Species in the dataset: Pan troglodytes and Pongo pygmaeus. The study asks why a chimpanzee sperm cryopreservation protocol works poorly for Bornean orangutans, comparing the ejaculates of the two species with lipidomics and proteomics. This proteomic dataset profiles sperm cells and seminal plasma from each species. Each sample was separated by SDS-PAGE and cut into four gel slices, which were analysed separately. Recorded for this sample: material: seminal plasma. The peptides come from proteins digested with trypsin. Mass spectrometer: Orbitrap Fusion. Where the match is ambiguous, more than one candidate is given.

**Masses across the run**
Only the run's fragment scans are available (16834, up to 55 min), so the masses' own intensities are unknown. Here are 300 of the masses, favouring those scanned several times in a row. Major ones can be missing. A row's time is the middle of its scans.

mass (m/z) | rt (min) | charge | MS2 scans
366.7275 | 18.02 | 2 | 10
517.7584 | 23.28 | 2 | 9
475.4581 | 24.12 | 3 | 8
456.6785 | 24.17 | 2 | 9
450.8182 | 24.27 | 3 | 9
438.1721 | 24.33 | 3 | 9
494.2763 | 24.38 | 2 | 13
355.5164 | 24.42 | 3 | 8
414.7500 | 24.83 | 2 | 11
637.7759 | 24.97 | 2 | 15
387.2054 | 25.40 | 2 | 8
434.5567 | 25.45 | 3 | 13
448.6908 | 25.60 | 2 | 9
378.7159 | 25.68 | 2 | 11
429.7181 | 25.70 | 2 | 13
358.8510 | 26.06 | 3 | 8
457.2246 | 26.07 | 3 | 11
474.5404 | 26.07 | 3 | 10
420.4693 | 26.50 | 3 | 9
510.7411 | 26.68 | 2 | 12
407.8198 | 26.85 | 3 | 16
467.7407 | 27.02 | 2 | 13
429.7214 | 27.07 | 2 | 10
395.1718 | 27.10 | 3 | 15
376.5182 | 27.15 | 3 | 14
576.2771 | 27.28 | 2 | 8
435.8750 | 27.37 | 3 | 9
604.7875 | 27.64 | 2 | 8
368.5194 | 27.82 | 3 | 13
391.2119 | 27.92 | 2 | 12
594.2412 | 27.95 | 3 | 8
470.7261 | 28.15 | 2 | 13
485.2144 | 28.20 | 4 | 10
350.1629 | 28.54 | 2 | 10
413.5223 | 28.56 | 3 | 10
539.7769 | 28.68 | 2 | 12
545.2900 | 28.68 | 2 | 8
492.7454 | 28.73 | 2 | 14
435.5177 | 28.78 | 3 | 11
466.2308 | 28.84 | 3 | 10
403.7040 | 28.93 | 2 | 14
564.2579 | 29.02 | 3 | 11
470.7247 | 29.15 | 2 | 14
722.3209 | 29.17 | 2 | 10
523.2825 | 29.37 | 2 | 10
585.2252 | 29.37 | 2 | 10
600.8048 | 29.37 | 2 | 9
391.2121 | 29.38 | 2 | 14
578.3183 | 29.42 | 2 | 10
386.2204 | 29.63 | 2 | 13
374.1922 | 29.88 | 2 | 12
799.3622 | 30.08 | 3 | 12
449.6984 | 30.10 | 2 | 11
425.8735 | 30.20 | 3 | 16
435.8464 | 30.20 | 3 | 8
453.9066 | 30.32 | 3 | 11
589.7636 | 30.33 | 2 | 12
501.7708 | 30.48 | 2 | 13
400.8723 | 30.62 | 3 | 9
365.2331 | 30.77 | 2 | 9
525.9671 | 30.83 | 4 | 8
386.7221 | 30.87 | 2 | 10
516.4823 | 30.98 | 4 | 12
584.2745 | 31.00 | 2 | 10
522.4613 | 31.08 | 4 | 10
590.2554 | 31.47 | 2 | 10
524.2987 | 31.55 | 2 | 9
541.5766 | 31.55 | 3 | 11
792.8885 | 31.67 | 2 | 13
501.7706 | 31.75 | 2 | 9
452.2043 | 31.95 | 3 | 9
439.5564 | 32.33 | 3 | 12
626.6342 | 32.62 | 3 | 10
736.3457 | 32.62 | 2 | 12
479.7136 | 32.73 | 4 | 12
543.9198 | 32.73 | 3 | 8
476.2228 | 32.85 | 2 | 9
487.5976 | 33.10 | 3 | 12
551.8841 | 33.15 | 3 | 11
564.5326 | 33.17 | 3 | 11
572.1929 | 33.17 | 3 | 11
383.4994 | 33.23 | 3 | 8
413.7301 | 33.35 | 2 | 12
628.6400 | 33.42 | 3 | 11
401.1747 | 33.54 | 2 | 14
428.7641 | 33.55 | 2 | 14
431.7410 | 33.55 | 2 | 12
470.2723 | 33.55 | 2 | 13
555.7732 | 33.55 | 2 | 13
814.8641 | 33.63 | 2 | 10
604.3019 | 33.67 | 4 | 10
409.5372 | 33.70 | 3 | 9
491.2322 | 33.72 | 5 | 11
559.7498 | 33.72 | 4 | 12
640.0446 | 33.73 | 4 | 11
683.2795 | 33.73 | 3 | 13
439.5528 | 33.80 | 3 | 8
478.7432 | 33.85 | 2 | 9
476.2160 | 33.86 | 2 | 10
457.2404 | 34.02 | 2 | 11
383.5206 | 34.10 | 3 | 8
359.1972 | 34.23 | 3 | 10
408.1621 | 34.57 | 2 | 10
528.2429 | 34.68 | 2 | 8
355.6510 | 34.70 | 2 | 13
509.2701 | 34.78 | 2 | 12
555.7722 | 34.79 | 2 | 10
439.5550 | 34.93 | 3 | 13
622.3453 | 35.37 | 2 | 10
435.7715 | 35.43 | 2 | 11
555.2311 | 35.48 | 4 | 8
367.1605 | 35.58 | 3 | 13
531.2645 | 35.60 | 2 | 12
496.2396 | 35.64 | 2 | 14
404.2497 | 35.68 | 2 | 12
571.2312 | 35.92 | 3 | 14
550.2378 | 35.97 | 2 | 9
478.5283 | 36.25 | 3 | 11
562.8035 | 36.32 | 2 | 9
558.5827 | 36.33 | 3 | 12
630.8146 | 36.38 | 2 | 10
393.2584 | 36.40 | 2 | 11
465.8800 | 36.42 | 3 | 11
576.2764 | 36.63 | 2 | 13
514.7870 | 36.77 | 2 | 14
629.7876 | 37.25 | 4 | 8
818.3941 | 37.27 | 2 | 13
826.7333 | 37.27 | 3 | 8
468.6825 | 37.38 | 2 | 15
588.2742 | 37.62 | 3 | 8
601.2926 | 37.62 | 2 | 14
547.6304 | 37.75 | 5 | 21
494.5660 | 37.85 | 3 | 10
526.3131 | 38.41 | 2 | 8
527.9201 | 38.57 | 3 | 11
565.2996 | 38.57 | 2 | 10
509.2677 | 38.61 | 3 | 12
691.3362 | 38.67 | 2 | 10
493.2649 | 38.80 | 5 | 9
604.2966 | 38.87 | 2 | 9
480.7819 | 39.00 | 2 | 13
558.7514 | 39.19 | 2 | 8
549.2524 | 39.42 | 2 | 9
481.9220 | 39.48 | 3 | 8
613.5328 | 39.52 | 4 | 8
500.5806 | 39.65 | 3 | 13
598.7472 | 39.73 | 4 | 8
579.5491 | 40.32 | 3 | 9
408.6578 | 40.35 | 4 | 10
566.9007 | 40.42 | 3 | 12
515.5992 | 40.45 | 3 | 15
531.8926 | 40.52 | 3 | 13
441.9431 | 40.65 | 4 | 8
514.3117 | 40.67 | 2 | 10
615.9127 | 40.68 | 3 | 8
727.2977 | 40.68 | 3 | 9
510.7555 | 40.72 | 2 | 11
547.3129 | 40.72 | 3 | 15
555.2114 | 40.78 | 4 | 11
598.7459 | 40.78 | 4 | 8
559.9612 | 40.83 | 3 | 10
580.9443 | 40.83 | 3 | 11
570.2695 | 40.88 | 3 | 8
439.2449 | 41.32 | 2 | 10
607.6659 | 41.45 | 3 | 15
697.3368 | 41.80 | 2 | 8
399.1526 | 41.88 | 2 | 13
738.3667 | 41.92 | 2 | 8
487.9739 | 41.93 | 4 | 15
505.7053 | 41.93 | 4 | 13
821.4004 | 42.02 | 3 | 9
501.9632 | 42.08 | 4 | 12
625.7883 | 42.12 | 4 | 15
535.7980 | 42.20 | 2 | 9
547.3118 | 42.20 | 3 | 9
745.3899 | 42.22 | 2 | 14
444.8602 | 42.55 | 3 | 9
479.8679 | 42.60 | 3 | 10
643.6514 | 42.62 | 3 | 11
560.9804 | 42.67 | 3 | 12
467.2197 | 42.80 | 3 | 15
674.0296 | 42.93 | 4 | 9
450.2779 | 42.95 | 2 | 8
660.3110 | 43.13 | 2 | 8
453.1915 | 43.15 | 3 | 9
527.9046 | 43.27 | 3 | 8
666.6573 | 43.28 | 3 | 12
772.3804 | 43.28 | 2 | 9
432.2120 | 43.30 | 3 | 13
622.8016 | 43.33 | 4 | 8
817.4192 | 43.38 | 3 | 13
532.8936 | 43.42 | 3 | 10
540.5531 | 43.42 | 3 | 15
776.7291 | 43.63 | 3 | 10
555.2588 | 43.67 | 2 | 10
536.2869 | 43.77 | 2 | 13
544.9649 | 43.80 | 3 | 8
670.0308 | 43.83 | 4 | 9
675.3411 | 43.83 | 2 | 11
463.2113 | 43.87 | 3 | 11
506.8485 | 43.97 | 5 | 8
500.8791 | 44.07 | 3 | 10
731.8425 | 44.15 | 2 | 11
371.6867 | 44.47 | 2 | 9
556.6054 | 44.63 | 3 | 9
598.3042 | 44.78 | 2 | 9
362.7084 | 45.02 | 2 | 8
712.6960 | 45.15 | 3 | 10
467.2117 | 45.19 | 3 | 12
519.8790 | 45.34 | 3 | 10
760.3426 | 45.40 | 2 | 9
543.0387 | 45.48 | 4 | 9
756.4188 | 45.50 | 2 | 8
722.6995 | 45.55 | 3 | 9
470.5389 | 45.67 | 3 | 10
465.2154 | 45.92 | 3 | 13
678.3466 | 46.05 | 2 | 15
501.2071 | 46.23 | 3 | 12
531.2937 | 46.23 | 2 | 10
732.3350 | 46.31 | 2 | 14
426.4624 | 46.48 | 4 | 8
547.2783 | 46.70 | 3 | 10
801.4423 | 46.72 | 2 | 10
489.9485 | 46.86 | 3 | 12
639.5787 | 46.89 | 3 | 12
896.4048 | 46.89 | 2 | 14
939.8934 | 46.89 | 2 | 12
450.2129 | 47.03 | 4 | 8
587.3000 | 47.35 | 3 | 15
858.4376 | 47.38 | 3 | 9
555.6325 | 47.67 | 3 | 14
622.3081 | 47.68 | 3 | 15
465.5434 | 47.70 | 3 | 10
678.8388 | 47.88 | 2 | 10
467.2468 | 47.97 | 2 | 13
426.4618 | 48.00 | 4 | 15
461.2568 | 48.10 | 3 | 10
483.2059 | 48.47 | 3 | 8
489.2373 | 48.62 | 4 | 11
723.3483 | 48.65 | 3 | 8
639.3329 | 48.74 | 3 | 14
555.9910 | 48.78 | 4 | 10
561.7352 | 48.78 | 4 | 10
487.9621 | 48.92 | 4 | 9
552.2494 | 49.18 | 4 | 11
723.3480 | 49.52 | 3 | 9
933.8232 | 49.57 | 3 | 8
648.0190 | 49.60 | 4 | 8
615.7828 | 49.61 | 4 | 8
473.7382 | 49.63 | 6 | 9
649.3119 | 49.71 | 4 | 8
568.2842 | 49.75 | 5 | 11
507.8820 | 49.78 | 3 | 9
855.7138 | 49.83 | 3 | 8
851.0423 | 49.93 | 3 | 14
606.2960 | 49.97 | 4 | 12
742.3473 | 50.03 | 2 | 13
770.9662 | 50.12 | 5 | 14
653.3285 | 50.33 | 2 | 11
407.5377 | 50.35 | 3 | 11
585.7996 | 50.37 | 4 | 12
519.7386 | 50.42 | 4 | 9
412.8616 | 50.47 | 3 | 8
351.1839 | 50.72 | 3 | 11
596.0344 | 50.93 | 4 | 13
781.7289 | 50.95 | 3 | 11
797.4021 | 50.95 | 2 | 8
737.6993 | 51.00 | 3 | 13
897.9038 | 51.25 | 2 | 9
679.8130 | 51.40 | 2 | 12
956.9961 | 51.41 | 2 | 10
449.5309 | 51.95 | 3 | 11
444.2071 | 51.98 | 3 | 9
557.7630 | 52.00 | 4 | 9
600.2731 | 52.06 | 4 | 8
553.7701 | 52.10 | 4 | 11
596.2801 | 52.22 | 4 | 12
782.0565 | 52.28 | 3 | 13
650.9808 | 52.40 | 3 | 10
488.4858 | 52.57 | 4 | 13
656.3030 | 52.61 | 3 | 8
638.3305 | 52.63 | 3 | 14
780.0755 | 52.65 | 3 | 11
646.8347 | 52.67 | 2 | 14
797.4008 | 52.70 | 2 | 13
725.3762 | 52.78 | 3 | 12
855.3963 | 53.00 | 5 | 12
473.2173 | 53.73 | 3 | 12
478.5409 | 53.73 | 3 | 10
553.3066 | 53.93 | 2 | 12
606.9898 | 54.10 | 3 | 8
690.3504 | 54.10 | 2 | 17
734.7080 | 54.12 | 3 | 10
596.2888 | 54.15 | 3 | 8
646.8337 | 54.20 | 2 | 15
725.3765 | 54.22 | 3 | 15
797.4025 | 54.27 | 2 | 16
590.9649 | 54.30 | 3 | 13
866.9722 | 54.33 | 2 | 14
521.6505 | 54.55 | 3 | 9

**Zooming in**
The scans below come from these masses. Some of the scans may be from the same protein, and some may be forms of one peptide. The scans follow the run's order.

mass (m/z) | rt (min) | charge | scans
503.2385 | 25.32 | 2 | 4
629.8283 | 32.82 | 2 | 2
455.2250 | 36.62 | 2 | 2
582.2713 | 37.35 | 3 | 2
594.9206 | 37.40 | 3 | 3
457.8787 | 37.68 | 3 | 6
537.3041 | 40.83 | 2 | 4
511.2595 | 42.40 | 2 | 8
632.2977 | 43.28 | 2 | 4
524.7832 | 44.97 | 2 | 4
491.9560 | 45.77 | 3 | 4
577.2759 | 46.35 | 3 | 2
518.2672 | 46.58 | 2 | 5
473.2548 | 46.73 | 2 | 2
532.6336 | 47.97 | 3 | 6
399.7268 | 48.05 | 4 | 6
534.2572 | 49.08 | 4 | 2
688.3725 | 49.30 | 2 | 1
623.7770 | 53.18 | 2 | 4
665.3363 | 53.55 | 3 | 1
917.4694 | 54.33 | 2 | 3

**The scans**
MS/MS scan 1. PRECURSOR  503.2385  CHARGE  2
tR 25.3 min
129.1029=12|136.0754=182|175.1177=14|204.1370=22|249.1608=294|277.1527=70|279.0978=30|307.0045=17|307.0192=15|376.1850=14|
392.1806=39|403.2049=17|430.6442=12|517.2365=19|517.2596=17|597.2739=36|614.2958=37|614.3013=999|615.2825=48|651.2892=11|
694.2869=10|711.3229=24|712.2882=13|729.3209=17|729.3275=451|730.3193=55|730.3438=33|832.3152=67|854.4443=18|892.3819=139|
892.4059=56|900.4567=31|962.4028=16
Proposed peptides:
1. IYDPNNNR - 99%
From: MGAM isoform 4 (MGAM, A0A6D2X6L1)
Annotated peaks:
y1 175.1177
y3 403.2049
y5 614.3013
y6 729.3275
y7 892.3819
b2 277.1527
b3 392.1806
y5-NH3 597.2739
y6-H2O 711.3229
y6-NH3 712.2882
a2 249.1608
internal-YD 279.0978
Imm-Y 136.0754

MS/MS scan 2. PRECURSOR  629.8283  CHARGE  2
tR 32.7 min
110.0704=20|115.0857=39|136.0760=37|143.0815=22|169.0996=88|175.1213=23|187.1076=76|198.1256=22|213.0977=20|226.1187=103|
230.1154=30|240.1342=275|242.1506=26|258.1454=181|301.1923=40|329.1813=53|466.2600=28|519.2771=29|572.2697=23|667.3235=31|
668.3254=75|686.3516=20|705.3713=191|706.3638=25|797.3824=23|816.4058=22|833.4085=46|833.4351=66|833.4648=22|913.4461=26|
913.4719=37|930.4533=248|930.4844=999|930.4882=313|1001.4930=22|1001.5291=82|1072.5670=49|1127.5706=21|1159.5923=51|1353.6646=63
Proposed peptides:
1. VSAAPQSVC[Carbamidomethyl]ALR - 99%
From: Alpha-2-macroglobulin (A2M, H2RC06)
Annotated peaks:
y1 175.1213
y4 519.2771
y6 705.3713
y7 833.4351
y8 930.4844
y9 1001.5291
y10 1072.5670
y11 1159.5923
b2 187.1076
b3 258.1454
b4 329.1813
y7-NH3 816.4058
y8-NH3 913.4461
b2-H2O 169.0996
b3-H2O 240.1342
internal-AA-CO 115.0857
internal-AA 143.0815
internal-PQ-CO 198.1256
internal-PQ 226.1187
internal-SAA 230.1154

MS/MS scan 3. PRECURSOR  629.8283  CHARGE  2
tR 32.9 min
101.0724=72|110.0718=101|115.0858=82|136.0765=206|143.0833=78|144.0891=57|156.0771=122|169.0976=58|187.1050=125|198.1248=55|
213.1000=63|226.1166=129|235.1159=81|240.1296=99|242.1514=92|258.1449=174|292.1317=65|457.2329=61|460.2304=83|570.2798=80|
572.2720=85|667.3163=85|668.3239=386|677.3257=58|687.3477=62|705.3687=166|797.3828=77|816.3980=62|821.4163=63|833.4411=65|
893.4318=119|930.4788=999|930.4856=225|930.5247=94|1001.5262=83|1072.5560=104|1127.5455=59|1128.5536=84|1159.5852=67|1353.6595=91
The same precursor as scan 2 and at about the same time. The peaks in common include that scan's b2, b3, y6, y7, y8, y9, y10 and y11.
Proposed peptides:
1. VSAAPQSVC[Carbamidomethyl]ALR - 99%
From: Alpha-2-macroglobulin (A2M, H2RC06)
Annotated peaks:
y6 705.3687
y7 833.4411
y8 930.4856
y9 1001.5262
y10 1072.5560
y11 1159.5852
b2 187.1050
b3 258.1449
y6-H2O 687.3477
y7-NH3 816.3980
y8-NH3(2+) 457.2329
b2-H2O 169.0976
b3-H2O 240.1296
Imm-Q 101.0724

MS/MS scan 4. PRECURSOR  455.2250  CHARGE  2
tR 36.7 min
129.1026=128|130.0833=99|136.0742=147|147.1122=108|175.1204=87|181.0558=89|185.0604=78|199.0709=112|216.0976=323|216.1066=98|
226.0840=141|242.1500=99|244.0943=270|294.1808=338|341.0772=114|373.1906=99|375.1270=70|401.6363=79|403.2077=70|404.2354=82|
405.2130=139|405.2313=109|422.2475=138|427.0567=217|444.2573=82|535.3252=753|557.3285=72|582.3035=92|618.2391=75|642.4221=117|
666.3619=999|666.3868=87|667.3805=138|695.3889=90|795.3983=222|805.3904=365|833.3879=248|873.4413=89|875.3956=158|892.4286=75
Proposed peptides:
1. NEMLQFK - 99%
From: MGAM isoform 4 (MGAM, A0A6D2X6L1)
Annotated peaks:
y1 147.1122
y2 294.1808
y3 422.2475
y4 535.3252
y5 666.3619
y6 795.3983
b2 244.0943
b3 375.1270
y1-H2O 129.1026
y3-NH3 405.2130
b2-H2O 226.0840
a2 216.0976
internal-LQ 242.1500
internal-MLQ 373.1906

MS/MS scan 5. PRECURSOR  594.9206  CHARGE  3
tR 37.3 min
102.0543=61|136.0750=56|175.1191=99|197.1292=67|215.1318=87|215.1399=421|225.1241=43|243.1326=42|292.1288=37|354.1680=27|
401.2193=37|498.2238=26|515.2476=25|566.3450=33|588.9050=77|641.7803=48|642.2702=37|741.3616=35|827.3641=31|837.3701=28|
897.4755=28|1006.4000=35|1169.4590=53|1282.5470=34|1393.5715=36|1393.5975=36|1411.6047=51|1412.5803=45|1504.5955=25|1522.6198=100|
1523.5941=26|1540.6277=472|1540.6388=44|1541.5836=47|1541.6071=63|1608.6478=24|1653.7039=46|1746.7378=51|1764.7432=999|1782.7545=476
Proposed peptides: no reliable match

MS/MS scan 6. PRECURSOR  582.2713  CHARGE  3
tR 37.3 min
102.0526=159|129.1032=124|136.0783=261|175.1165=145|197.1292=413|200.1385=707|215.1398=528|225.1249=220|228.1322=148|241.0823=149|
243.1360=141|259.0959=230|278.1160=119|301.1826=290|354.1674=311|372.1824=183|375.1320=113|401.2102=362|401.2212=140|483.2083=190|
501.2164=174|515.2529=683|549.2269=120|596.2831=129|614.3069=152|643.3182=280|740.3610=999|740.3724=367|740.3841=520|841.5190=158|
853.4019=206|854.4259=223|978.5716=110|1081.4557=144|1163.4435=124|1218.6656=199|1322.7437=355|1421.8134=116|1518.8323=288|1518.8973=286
Proposed peptides:
1. EIEELYNNPQNPER - 99%
From: MGAM isoform 4 (MGAM, A0A6D2X6L1)
Annotated peaks:
y1 175.1165
y3 401.2102
y4 515.2529
y5 643.3182
y6 740.3724
y7 854.4259
b2 243.1360
b3 372.1824
b4 501.2164
b5 614.3069
b2-H2O 225.1249
b3-H2O 354.1674
b4-H2O 483.2083
b5-H2O 596.2831
a2 215.1398
internal-EE-H2O 241.0823
internal-EE 259.0959
internal-YN 278.1160
Imm-Y 136.0783
Looks chimeric with: NIPVGSTVHGIELKPGK, charge 3, m/z 582.66; its peaks: y8 841.5190, y9 978.5716, y13 1322.7437, y14 1421.8134

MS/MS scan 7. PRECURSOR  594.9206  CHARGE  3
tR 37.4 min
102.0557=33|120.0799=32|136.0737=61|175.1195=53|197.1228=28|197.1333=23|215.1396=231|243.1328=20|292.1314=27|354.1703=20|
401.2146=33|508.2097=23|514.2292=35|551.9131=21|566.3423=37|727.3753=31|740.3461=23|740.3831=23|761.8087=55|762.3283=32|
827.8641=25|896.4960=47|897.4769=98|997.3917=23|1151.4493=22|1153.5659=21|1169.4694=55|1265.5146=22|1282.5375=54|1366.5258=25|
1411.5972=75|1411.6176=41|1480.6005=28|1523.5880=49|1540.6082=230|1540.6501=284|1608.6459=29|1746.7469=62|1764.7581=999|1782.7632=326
Proposed peptides: unknown

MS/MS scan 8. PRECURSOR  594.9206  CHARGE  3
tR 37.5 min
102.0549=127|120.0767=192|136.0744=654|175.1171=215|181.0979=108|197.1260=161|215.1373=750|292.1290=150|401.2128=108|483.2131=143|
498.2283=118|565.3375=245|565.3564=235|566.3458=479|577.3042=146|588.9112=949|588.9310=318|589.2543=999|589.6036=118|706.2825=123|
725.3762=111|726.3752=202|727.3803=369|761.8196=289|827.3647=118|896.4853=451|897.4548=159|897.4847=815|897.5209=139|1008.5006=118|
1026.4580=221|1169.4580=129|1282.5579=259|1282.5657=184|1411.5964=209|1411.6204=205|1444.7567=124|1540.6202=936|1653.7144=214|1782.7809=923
Proposed peptides:
1. EIEELYNNPQNPER and a calcium ion in place of two protons (+37.947 Da), position not fixed by the fragments - 35%
2. anything else - 65%
From: MGAM isoform 4 (MGAM, A0A6D2X6L1), if the peptide is right
Annotated peaks:
y1 175.1171
y9 1169.4580
y10 1282.5579
y11 1411.5964
y12 1540.6202
y13 1653.7144
y13(2+) 827.3647
y12-H2O(2+) 761.8196
b4-H2O 483.2131
a1 102.0549
a2 215.1373
precursor-H2O(3+) 588.9310
precursor-NH3(3+) 589.2543
Imm-Y 136.0744

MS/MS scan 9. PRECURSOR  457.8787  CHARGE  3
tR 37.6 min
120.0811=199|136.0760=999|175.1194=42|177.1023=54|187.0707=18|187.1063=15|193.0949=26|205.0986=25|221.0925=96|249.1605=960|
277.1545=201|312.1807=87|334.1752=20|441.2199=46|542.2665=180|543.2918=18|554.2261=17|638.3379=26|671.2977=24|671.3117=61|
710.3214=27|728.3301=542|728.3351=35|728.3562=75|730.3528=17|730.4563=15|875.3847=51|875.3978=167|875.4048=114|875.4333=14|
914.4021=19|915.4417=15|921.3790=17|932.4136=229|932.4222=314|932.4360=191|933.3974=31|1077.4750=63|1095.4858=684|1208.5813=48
Proposed peptides:
1. YLYGFGETEHR - 99%
From: MGAM isoform 4 (MGAM, A0A6D2X6L1)
Annotated peaks:
y1 175.1194
y2 312.1807
y3 441.2199
y4 542.2665
y5 671.3117
y6 728.3301
y7 875.3978
y8 932.4222
y9 1095.4858
y10 1208.5813
b2 277.1545
y6-H2O 710.3214
y8-H2O 914.4021
y9-H2O 1077.4750
a2 249.1605
internal-GF-CO 177.1023
internal-GE 187.0707
internal-GF 205.0986
internal-YG 221.0925
internal-LYG 334.1752
Imm-F 120.0811
Imm-Y 136.0760

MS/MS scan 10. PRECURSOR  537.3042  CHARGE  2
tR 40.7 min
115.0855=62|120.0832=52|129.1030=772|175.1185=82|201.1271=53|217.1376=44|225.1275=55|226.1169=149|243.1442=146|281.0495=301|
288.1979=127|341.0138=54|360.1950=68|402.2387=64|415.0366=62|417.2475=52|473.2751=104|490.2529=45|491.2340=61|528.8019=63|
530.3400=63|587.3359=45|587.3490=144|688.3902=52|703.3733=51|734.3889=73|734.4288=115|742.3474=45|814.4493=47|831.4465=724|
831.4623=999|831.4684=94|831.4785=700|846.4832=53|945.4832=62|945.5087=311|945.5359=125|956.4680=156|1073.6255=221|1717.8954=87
Proposed peptides:
1. KNPFGIEIR - 99%
From: MGAM isoform 4 (MGAM, A0A6D2X6L1)
Annotated peaks:
y1 175.1185
y2 288.1979
y3 417.2475
y5 587.3490
y6 734.4288
y7 831.4684
y8 945.5087
b2 243.1442
y7-NH3 814.4493
b2-NH3 226.1169
precursor-NH3(2+) 528.8019
Imm-F 120.0832

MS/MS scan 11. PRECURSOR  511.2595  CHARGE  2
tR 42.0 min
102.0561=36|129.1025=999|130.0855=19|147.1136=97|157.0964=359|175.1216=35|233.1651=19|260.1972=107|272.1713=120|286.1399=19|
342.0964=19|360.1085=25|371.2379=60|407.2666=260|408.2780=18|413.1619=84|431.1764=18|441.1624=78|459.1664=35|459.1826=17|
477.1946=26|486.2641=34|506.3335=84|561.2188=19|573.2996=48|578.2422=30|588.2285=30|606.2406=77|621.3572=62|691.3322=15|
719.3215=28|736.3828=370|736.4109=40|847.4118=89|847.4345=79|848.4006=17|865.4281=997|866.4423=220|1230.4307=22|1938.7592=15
Proposed peptides:
1. GVEDDVFIK - 99%
From: MGAM isoform 4 (MGAM, A0A6D2X6L1)
Annotated peaks:
y1 147.1136
y2 260.1972
y3 407.2666
y4 506.3335
y5 621.3572
y6 736.3828
y7 865.4281
b2 157.0964
b3 286.1399
y1-NH3 130.0855
y7-H2O 847.4118
y7-NH3 848.4006
a2 129.1025
internal-DDVF 477.1946
Imm-E 102.0561

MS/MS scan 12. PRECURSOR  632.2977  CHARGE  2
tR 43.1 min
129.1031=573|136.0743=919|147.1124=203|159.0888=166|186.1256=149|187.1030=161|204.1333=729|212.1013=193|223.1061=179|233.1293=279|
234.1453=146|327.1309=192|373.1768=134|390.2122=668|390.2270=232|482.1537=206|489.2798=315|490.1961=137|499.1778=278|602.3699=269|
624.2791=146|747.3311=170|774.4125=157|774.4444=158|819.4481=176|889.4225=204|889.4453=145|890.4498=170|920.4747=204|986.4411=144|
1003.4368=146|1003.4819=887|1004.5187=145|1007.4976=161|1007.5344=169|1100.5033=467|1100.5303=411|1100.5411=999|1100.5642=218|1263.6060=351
Proposed peptides:
1. YPNDGDIVWGK - 99%
From: MGAM isoform 4 (MGAM, A0A6D2X6L1)
Annotated peaks:
y1 147.1124
y2 204.1333
y3 390.2122
y4 489.2798
y5 602.3699
y7 774.4125
y8 889.4453
y9 1003.4819
y10 1100.5411
b4 490.1961
y1-H2O 129.1031
a2 233.1293
internal-PN 212.1013
internal-PND 327.1309
internal-PNDGD 499.1778
Imm-Y 136.0743
Imm-W 159.0888

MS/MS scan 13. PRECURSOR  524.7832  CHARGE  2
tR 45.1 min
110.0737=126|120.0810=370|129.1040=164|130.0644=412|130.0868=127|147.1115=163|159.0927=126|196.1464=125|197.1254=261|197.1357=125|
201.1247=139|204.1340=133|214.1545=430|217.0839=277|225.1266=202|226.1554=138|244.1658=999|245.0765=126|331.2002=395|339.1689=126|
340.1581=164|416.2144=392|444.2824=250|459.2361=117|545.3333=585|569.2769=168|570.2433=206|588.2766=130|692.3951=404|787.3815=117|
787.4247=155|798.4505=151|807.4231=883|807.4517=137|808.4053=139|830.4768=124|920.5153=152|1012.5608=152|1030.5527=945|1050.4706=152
Proposed peptides:
1. QLDFTLSPK - 99%
From: MGAM isoform 4 (MGAM, A0A6D2X6L1)
Annotated peaks:
y1 147.1115
y2 244.1658
y3 331.2002
y4 444.2824
y5 545.3333
y6 692.3951
y7 807.4231
y8 920.5153
y1-H2O 129.1040
y1-NH3 130.0868
y2-H2O 226.1554
b2-NH3 225.1266
b3-H2O 339.1689
b5-NH3 588.2766
a2 214.1545
internal-LS 201.1247
Imm-F 120.0810

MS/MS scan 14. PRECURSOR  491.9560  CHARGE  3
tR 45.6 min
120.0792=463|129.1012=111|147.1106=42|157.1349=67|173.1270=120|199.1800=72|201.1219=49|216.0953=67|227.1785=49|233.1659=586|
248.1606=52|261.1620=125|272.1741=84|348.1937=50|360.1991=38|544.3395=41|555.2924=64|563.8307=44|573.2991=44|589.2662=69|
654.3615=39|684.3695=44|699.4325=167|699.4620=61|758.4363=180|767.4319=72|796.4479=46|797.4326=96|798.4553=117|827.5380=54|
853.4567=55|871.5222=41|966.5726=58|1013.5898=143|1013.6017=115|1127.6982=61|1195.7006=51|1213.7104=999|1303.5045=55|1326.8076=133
Proposed peptides:
1. FLSLGEKPQILTK - 99%
From: Matrix-remodelling associated 5 (MXRA5, K7CYZ7)
Annotated peaks:
y1 147.1106
y2 248.1606
y6 699.4325
y7 827.5380
y9 1013.6017
y11 1213.7104
y12 1326.8076
b2 261.1620
b3 348.1937
y1-H2O 129.1012
y11-H2O 1195.7006
a2 233.1659
internal-LS-CO 173.1270
internal-LS 201.1219
Imm-F 120.0792

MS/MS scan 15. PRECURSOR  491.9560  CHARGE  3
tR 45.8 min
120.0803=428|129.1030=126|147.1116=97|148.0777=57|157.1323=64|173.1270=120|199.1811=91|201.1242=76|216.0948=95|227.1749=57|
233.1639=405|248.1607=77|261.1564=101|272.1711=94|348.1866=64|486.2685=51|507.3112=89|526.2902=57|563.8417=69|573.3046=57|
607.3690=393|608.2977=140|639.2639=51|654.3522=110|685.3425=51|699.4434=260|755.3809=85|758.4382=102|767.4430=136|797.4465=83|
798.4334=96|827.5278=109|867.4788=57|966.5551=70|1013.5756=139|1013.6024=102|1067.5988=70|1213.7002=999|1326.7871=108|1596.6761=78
Same precursor as scan 14 and at about the same time. Recurring here: that scan's b3, y1, y2, y6, y7, y9, y11 and y12.
Proposed peptides:
1. FLSLGEKPQILTK - 99%
From: Matrix-remodelling associated 5 (MXRA5, K7CYZ7)
Annotated peaks:
y1 147.1116
y2 248.1607
y6 699.4434
y7 827.5278
y9 1013.6024
y9(2+) 507.3112
y10(2+) 563.8417
y11 1213.7002
y11(2+) 607.3690
y12 1326.7871
b2 261.1564
b3 348.1866
y1-H2O 129.1030
a2 233.1639
internal-IL-CO 199.1811
internal-IL 227.1749
Imm-F 120.0803

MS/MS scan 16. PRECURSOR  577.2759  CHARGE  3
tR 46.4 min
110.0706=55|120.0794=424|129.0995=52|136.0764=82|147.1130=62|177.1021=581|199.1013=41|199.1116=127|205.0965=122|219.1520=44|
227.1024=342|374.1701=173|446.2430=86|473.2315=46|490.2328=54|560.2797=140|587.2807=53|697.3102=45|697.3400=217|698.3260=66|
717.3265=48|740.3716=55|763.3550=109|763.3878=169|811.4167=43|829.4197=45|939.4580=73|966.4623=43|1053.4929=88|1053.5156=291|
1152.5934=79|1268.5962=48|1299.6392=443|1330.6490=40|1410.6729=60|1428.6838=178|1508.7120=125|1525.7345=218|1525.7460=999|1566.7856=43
Proposed peptides:
1. GFPEFVNELHNNGQK - 99%
From: MGAM isoform 4 (MGAM, A0A6D2X6L1)
Annotated peaks:
y1 147.1130
y4 446.2430
y5 560.2797
y6 697.3400
y8 939.4580
y9 1053.5156
y10 1152.5934
y11 1299.6392
y12 1428.6838
y13 1525.7345
y13(2+) 763.3878
b2 205.0965
y12-H2O 1410.6729
y13-NH3 1508.7120
a2 177.1021
internal-PE 227.1024
internal-FPE 374.1701
internal-EFVN 490.2328
internal-PEFVN 587.2807
Imm-H 110.0706
Imm-F 120.0794

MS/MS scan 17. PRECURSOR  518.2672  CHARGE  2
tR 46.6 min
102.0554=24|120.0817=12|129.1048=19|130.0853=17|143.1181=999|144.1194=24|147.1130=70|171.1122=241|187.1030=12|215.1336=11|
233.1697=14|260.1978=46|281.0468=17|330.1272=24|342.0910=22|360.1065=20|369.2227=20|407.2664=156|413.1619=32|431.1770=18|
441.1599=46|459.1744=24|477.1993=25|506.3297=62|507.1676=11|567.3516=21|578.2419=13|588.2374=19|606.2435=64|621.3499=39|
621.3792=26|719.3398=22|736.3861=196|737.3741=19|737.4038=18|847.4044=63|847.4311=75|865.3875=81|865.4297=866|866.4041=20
Proposed peptides:
1. GIEDDVFIK - 99%
From: MGAM isoform 4 (MGAM, A0A6D2X6L1)
Annotated peaks:
y1 147.1130
y2 260.1978
y3 407.2664
y4 506.3297
y5 621.3499
y6 736.3861
y7 865.4297
b2 171.1122
y1-NH3 130.0853
y7-H2O 847.4311
a2 143.1181
internal-DDV 330.1272
internal-EDDV 459.1744
internal-DDVF 477.1993
Imm-E 102.0554
Imm-F 120.0817
a2 isotope 144.1194

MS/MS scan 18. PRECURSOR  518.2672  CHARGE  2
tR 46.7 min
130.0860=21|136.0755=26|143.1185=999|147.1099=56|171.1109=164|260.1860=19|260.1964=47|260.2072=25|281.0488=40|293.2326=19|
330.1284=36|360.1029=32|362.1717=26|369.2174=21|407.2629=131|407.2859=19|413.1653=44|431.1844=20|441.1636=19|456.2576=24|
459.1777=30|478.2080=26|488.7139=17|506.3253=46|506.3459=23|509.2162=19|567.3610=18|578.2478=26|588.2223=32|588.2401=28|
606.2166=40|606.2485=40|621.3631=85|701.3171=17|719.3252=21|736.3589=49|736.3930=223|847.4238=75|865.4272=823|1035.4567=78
Same precursor as scan 17 and at about the same time. Recurring here: that scan's b2, y1, y2, y3, y4, y5, y6 and y7.
Proposed peptides:
1. GIEDDVFIK - 99%
From: MGAM isoform 4 (MGAM, A0A6D2X6L1)
Annotated peaks:
y1 147.1099
y2 260.1964
y3 407.2629
y4 506.3253
y5 621.3631
y6 736.3930
y7 865.4272
b2 171.1109
y1-NH3 130.0860
y7-H2O 847.4238
a2 143.1185
internal-DDV 330.1284
internal-EDD 360.1029
internal-DVF 362.1717

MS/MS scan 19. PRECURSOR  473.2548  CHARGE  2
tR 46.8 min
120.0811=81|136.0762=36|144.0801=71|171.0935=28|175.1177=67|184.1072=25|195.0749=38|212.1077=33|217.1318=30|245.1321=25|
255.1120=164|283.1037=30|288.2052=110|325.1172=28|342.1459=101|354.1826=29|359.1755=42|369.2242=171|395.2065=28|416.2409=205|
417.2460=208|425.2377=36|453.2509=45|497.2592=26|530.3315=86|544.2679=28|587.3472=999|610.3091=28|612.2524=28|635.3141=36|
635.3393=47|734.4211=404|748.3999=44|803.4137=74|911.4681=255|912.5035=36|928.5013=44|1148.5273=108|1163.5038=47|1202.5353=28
Relative to scan 10, this peptide measures about 128.10 Da lighter. Recurring here: that scan's y1, y2, y3, y5 and y6.
Proposed peptides:
1. NPFGIEIR - 99%
From: MGAM isoform 4 (MGAM, A0A6D2X6L1)
Annotated peaks:
y1 175.1177
y2 288.2052
y3 417.2460
y4 530.3315
y5 587.3472
y6 734.4211
y7(2+) 416.2409
b3 359.1755
b2-NH3 195.0749
b3-NH3 342.1459
a2 184.1072
Imm-F 120.0811

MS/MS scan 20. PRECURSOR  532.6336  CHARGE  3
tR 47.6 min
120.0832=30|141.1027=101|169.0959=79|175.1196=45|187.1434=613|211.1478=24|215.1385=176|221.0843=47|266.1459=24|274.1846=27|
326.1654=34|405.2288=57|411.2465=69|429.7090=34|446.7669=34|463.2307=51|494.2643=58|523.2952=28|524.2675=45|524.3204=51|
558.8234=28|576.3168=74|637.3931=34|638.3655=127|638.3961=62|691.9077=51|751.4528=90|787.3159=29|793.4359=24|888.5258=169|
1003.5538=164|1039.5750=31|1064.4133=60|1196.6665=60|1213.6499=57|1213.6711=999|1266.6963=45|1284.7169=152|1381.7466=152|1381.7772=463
Proposed peptides:
1. TLPAPLDHINLHVR - 99%
From: MGAM isoform 4 (MGAM, A0A6D2X6L1)
Annotated peaks:
y1 175.1196
y2 274.1846
y3 411.2465
y4 524.3204
y5 638.3655
y6 751.4528
y7 888.5258
y8 1003.5538
y9(2+) 558.8234
y10 1213.6711
y11 1284.7169
y12 1381.7772
b2 215.1385
y10-NH3 1196.6665
y11-H2O 1266.6963
a2 187.1434
internal-PA-CO 141.1027
internal-PA 169.0959
internal-PLDH 463.2307
internal-PAPLD 494.2643
internal-PLDHI 576.3168

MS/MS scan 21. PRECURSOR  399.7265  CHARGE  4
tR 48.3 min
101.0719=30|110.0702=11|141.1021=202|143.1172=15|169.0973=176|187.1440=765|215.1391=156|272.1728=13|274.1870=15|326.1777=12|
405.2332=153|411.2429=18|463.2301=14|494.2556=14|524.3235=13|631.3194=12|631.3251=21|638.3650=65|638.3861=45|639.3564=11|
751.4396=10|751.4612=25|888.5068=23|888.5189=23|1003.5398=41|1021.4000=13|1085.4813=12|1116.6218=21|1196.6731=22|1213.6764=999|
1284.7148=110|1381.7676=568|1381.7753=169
Same neutral mass as scan 20, at another charge. Recurring here: that scan's y4, y5, y6, y7, y8, y10, y11 and y12.
Proposed peptides:
1. TLPAPLDHINLHVR - 99%
From: MGAM isoform 4 (MGAM, A0A6D2X6L1)
Annotated peaks:
y2 274.1870
y3 411.2429
y4 524.3235
y5 638.3650
y6 751.4612
y7 888.5189
y8 1003.5398
y9 1116.6218
y10 1213.6764
y10(3+) 405.2332
y11 1284.7148
y12 1381.7676
b2 215.1391
y10-NH3 1196.6731
a2 187.1440
internal-PA-CO 141.1021
internal-PA 169.0973
internal-PLDH 463.2301
internal-PAPLDH 631.3194
Imm-H 110.0702

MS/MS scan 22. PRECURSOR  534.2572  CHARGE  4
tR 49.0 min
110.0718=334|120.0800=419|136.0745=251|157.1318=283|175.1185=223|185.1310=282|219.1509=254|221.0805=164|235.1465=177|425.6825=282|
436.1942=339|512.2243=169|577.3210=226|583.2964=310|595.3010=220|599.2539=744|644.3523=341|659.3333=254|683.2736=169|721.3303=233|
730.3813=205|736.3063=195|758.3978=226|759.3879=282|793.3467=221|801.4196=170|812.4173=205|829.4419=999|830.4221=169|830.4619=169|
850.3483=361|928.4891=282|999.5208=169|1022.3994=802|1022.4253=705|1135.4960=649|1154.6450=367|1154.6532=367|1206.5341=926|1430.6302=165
Proposed peptides:
1. VFFHLNAVALGDGGHYTC[Carbamidomethyl]R - 99%
From: A1BG isoform 2 (CK820_G0046396, A0A2J8JM56)
Annotated peaks:
y1 175.1185
y3 436.1942
y4 599.2539
y5 736.3063
y6 793.3467
y7 850.3483
y7(2+) 425.6825
y9 1022.3994
y10 1135.4960
y11 1206.5341
b5 644.3523
b6 758.3978
b7 829.4419
b8 928.4891
b9 999.5208
b7-NH3 812.4173
b15-H2O(2+) 759.3879
a2 219.1509
Imm-H 110.0718
Imm-F 120.0800
Imm-Y 136.0745

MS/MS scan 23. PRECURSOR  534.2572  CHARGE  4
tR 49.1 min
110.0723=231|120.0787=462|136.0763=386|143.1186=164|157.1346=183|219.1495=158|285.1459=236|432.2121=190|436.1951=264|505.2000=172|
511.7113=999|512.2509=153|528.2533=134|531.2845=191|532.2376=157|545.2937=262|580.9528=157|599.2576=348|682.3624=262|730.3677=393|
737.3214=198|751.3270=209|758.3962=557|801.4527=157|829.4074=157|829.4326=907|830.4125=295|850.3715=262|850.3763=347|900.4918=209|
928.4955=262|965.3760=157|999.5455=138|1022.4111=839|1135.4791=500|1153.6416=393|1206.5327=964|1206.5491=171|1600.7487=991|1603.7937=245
The same precursor as scan 22 and at about the same time. The peaks in common include that scan's b6, b7, b8, y3, y4, y9, y10 and y11.
Proposed peptides:
1. VFFHLNAVALGDGGHYTC[Carbamidomethyl]R - 99%
From: A1BG isoform 2 (CK820_G0046396, A0A2J8JM56)
Annotated peaks:
y3 436.1951
y4 599.2576
y7 850.3715
y8 965.3760
y9 1022.4111
y9(2+) 511.7113
y10 1135.4791
y11 1206.5327
y15 1603.7937
y16(3+) 580.9528
b6 758.3962
b7 829.4326
b8 928.4955
b9 999.5455
y14-NH3(2+) 737.3214
a2 219.1495
Imm-H 110.0723
Imm-F 120.0787
Imm-Y 136.0763

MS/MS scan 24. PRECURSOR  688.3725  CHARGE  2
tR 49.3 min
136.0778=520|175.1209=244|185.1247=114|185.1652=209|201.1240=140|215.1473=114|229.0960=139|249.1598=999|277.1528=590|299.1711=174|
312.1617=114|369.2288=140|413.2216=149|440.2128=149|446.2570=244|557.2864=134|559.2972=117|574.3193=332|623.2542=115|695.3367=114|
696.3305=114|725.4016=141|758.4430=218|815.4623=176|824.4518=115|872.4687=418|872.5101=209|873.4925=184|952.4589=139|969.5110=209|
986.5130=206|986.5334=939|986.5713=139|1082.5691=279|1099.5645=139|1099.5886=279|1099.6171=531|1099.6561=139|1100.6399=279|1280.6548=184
Proposed peptides:
1. YILNGGALQGLEK - 99%
From: Alpha-2-macroglobulin (A2M, H2RC06)
Annotated peaks:
y4 446.2570
y5 574.3193
y7 758.4430
y8 815.4623
y9 872.4687
y10 986.5334
y11 1099.6171
b2 277.1528
y5-NH3 557.2864
y11-NH3 1082.5691
b10-H2O 969.5110
a2 249.1598
internal-LQG 299.1711
Imm-Y 136.0778

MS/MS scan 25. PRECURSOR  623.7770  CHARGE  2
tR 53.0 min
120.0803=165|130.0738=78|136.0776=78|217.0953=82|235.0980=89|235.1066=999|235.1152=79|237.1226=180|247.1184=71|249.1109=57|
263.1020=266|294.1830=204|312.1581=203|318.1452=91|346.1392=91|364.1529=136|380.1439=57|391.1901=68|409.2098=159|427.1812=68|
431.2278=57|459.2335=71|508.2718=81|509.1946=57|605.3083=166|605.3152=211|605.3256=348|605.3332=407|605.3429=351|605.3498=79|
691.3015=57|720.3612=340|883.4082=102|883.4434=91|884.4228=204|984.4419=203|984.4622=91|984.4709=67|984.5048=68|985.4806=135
Proposed peptides:
1. DFTYDPVDFK - 99%
From: MGAM isoform 4 (MGAM, A0A6D2X6L1)
Annotated peaks:
y2 294.1830
y3 409.2098
y4 508.2718
y5 605.3256
y6 720.3612
y7 883.4082
y8 984.4709
b2 263.1020
b3 364.1529
y3-H2O 391.1901
b3-H2O 346.1392
b4-H2O 509.1946
a2 235.1066
internal-DPV 312.1581
internal-TYD 380.1439
internal-DPVD 427.1812
Imm-F 120.0803
Imm-Y 136.0776

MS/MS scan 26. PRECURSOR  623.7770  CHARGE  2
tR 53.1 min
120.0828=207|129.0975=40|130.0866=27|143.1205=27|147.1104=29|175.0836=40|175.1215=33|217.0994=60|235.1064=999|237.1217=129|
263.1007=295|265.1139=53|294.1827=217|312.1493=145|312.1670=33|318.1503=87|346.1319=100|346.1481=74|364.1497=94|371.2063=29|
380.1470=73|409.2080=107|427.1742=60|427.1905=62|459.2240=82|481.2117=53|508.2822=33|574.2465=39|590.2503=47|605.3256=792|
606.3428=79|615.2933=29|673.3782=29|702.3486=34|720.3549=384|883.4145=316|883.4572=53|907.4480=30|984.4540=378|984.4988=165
Same precursor as scan 25 and at about the same time. Recurring here: scan 25's b3, y2, y3, y4, y5, y6, y7 and y8.
Proposed peptides:
1. DFTYDPVDFK - 99%
From: MGAM isoform 4 (MGAM, A0A6D2X6L1)
Annotated peaks:
y1 147.1104
y2 294.1827
y3 409.2080
y4 508.2822
y5 605.3256
y6 720.3549
y7 883.4145
y8 984.4540
b2 263.1007
b3 364.1497
y1-NH3 130.0866
y6-H2O 702.3486
a2 235.1064
internal-TYD 380.1470
internal-PVDF 459.2240
Imm-F 120.0828

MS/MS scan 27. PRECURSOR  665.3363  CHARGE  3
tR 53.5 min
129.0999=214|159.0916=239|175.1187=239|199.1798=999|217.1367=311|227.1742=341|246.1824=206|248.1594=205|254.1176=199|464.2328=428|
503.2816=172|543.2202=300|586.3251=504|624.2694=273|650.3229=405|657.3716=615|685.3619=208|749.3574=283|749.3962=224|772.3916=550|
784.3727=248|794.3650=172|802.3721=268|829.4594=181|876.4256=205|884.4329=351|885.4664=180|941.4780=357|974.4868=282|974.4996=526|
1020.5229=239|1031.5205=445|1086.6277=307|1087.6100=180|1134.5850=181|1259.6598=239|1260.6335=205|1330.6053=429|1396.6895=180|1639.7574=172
Proposed peptides:
1. IIEELHDLGPQVWSETK - 99%
From: Endoplasmic reticulum lectin (OS9, K7CHN0)
Annotated peaks:
y2 248.1594
y4 464.2328
y5 650.3229
y6 749.3962
y8 974.4996
y9 1031.5205
y12 1396.6895
y15(2+) 884.4329
b2 227.1742
b9 1020.5229
a2 199.1798
Imm-W 159.0916

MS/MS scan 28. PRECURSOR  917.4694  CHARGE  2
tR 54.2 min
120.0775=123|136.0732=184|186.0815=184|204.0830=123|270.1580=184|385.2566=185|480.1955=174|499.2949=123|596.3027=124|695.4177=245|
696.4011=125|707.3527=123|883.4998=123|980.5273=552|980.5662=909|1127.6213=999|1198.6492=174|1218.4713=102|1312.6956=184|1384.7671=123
Proposed peptides:
1. SSIYANAFPSTPVNPLR - 99%
From: MGAM isoform 4 (MGAM, A0A6D2X6L1)
Annotated peaks:
y3 385.2566
y4 499.2949
y6 695.4177
y8 883.4998
y9 980.5662
y10 1127.6213
y11 1198.6492
y12 1312.6956
internal-PSTPVN 596.3027
Imm-Y 136.0732

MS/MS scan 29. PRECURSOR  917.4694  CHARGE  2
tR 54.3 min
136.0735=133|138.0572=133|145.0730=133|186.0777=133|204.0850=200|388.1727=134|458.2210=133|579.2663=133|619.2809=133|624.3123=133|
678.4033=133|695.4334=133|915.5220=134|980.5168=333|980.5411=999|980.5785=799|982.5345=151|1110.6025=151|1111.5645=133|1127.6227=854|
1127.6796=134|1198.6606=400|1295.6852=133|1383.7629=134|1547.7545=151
The same precursor as scan 28 and at about the same time. The peaks in common include that scan's y6, y10 and y11.
Proposed peptides:
1. SSIYANAFPSTPVNPLR - 90%
From: MGAM isoform 4 (MGAM, A0A6D2X6L1)
Annotated peaks:
y6 695.4334
y9 980.5411
y10 1127.6227
y11 1198.6606
y13 1383.7629
y6-NH3 678.4033
y10-NH3 1110.6025
y12-NH3 1295.6852
b6-NH3 619.2809
Imm-Y 136.0735

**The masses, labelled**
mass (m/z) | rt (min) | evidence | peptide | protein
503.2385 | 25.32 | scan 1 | IYDPNNNR | MGAM
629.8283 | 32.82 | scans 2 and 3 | VSAAPQSVC[Carbamidomethyl]ALR | A2M
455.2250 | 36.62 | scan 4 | NEMLQFK | MGAM
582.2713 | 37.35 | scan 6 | EIEELYNNPQNPER | MGAM
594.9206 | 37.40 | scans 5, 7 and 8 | EIEELYNNPQNPER with a calcium ion in place of two protons (+37.947 Da); the site is not settled (only a guess) | MGAM, if the peptide is right
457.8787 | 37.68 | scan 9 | YLYGFGETEHR | MGAM
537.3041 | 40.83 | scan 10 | KNPFGIEIR | MGAM
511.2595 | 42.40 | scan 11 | GVEDDVFIK | MGAM
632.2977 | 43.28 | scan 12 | YPNDGDIVWGK | MGAM
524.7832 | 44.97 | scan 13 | QLDFTLSPK | MGAM
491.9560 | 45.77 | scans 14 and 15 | FLSLGEKPQILTK | MXRA5
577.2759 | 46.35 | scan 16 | GFPEFVNELHNNGQK | MGAM
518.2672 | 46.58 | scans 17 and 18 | GIEDDVFIK | MGAM
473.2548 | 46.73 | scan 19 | NPFGIEIR | MGAM
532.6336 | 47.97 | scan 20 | TLPAPLDHINLHVR | MGAM
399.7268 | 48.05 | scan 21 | TLPAPLDHINLHVR | MGAM
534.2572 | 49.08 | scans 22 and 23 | VFFHLNAVALGDGGHYTC[Carbamidomethyl]R | A1BG isoform 2 (A0A2J8JM56)
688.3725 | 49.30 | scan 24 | YILNGGALQGLEK | A2M
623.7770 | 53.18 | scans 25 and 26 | DFTYDPVDFK | MGAM
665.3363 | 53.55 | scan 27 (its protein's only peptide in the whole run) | IIEELHDLGPQVWSETK | OS9 (rests on one peptide)
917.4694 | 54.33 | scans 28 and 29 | SSIYANAFPSTPVNPLR | MGAM

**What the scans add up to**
- Scans 1, 4, 6, 9, 10, 11, 12, 13, 16, 17, 18, 19, 20, 21, 25, 26, 28 and 29: 14 peptides of MGAM isoform 4 (MGAM, A0A6D2X6L1). These scans cover residues 422-446, 1023-1039, 1047-1061, 1130-1140, 1286-1294, 1334-1353, 1397-1410, 1699-1712, 1985-1993 and 2230-2238 of its 2753 residues. Scan 8 may belong here too.
- Scans 2, 3 and 24: 2 peptides of Alpha-2-macroglobulin (A2M, H2RC06). These scans cover residues 480-492 and 587-598 of its 1474 residues.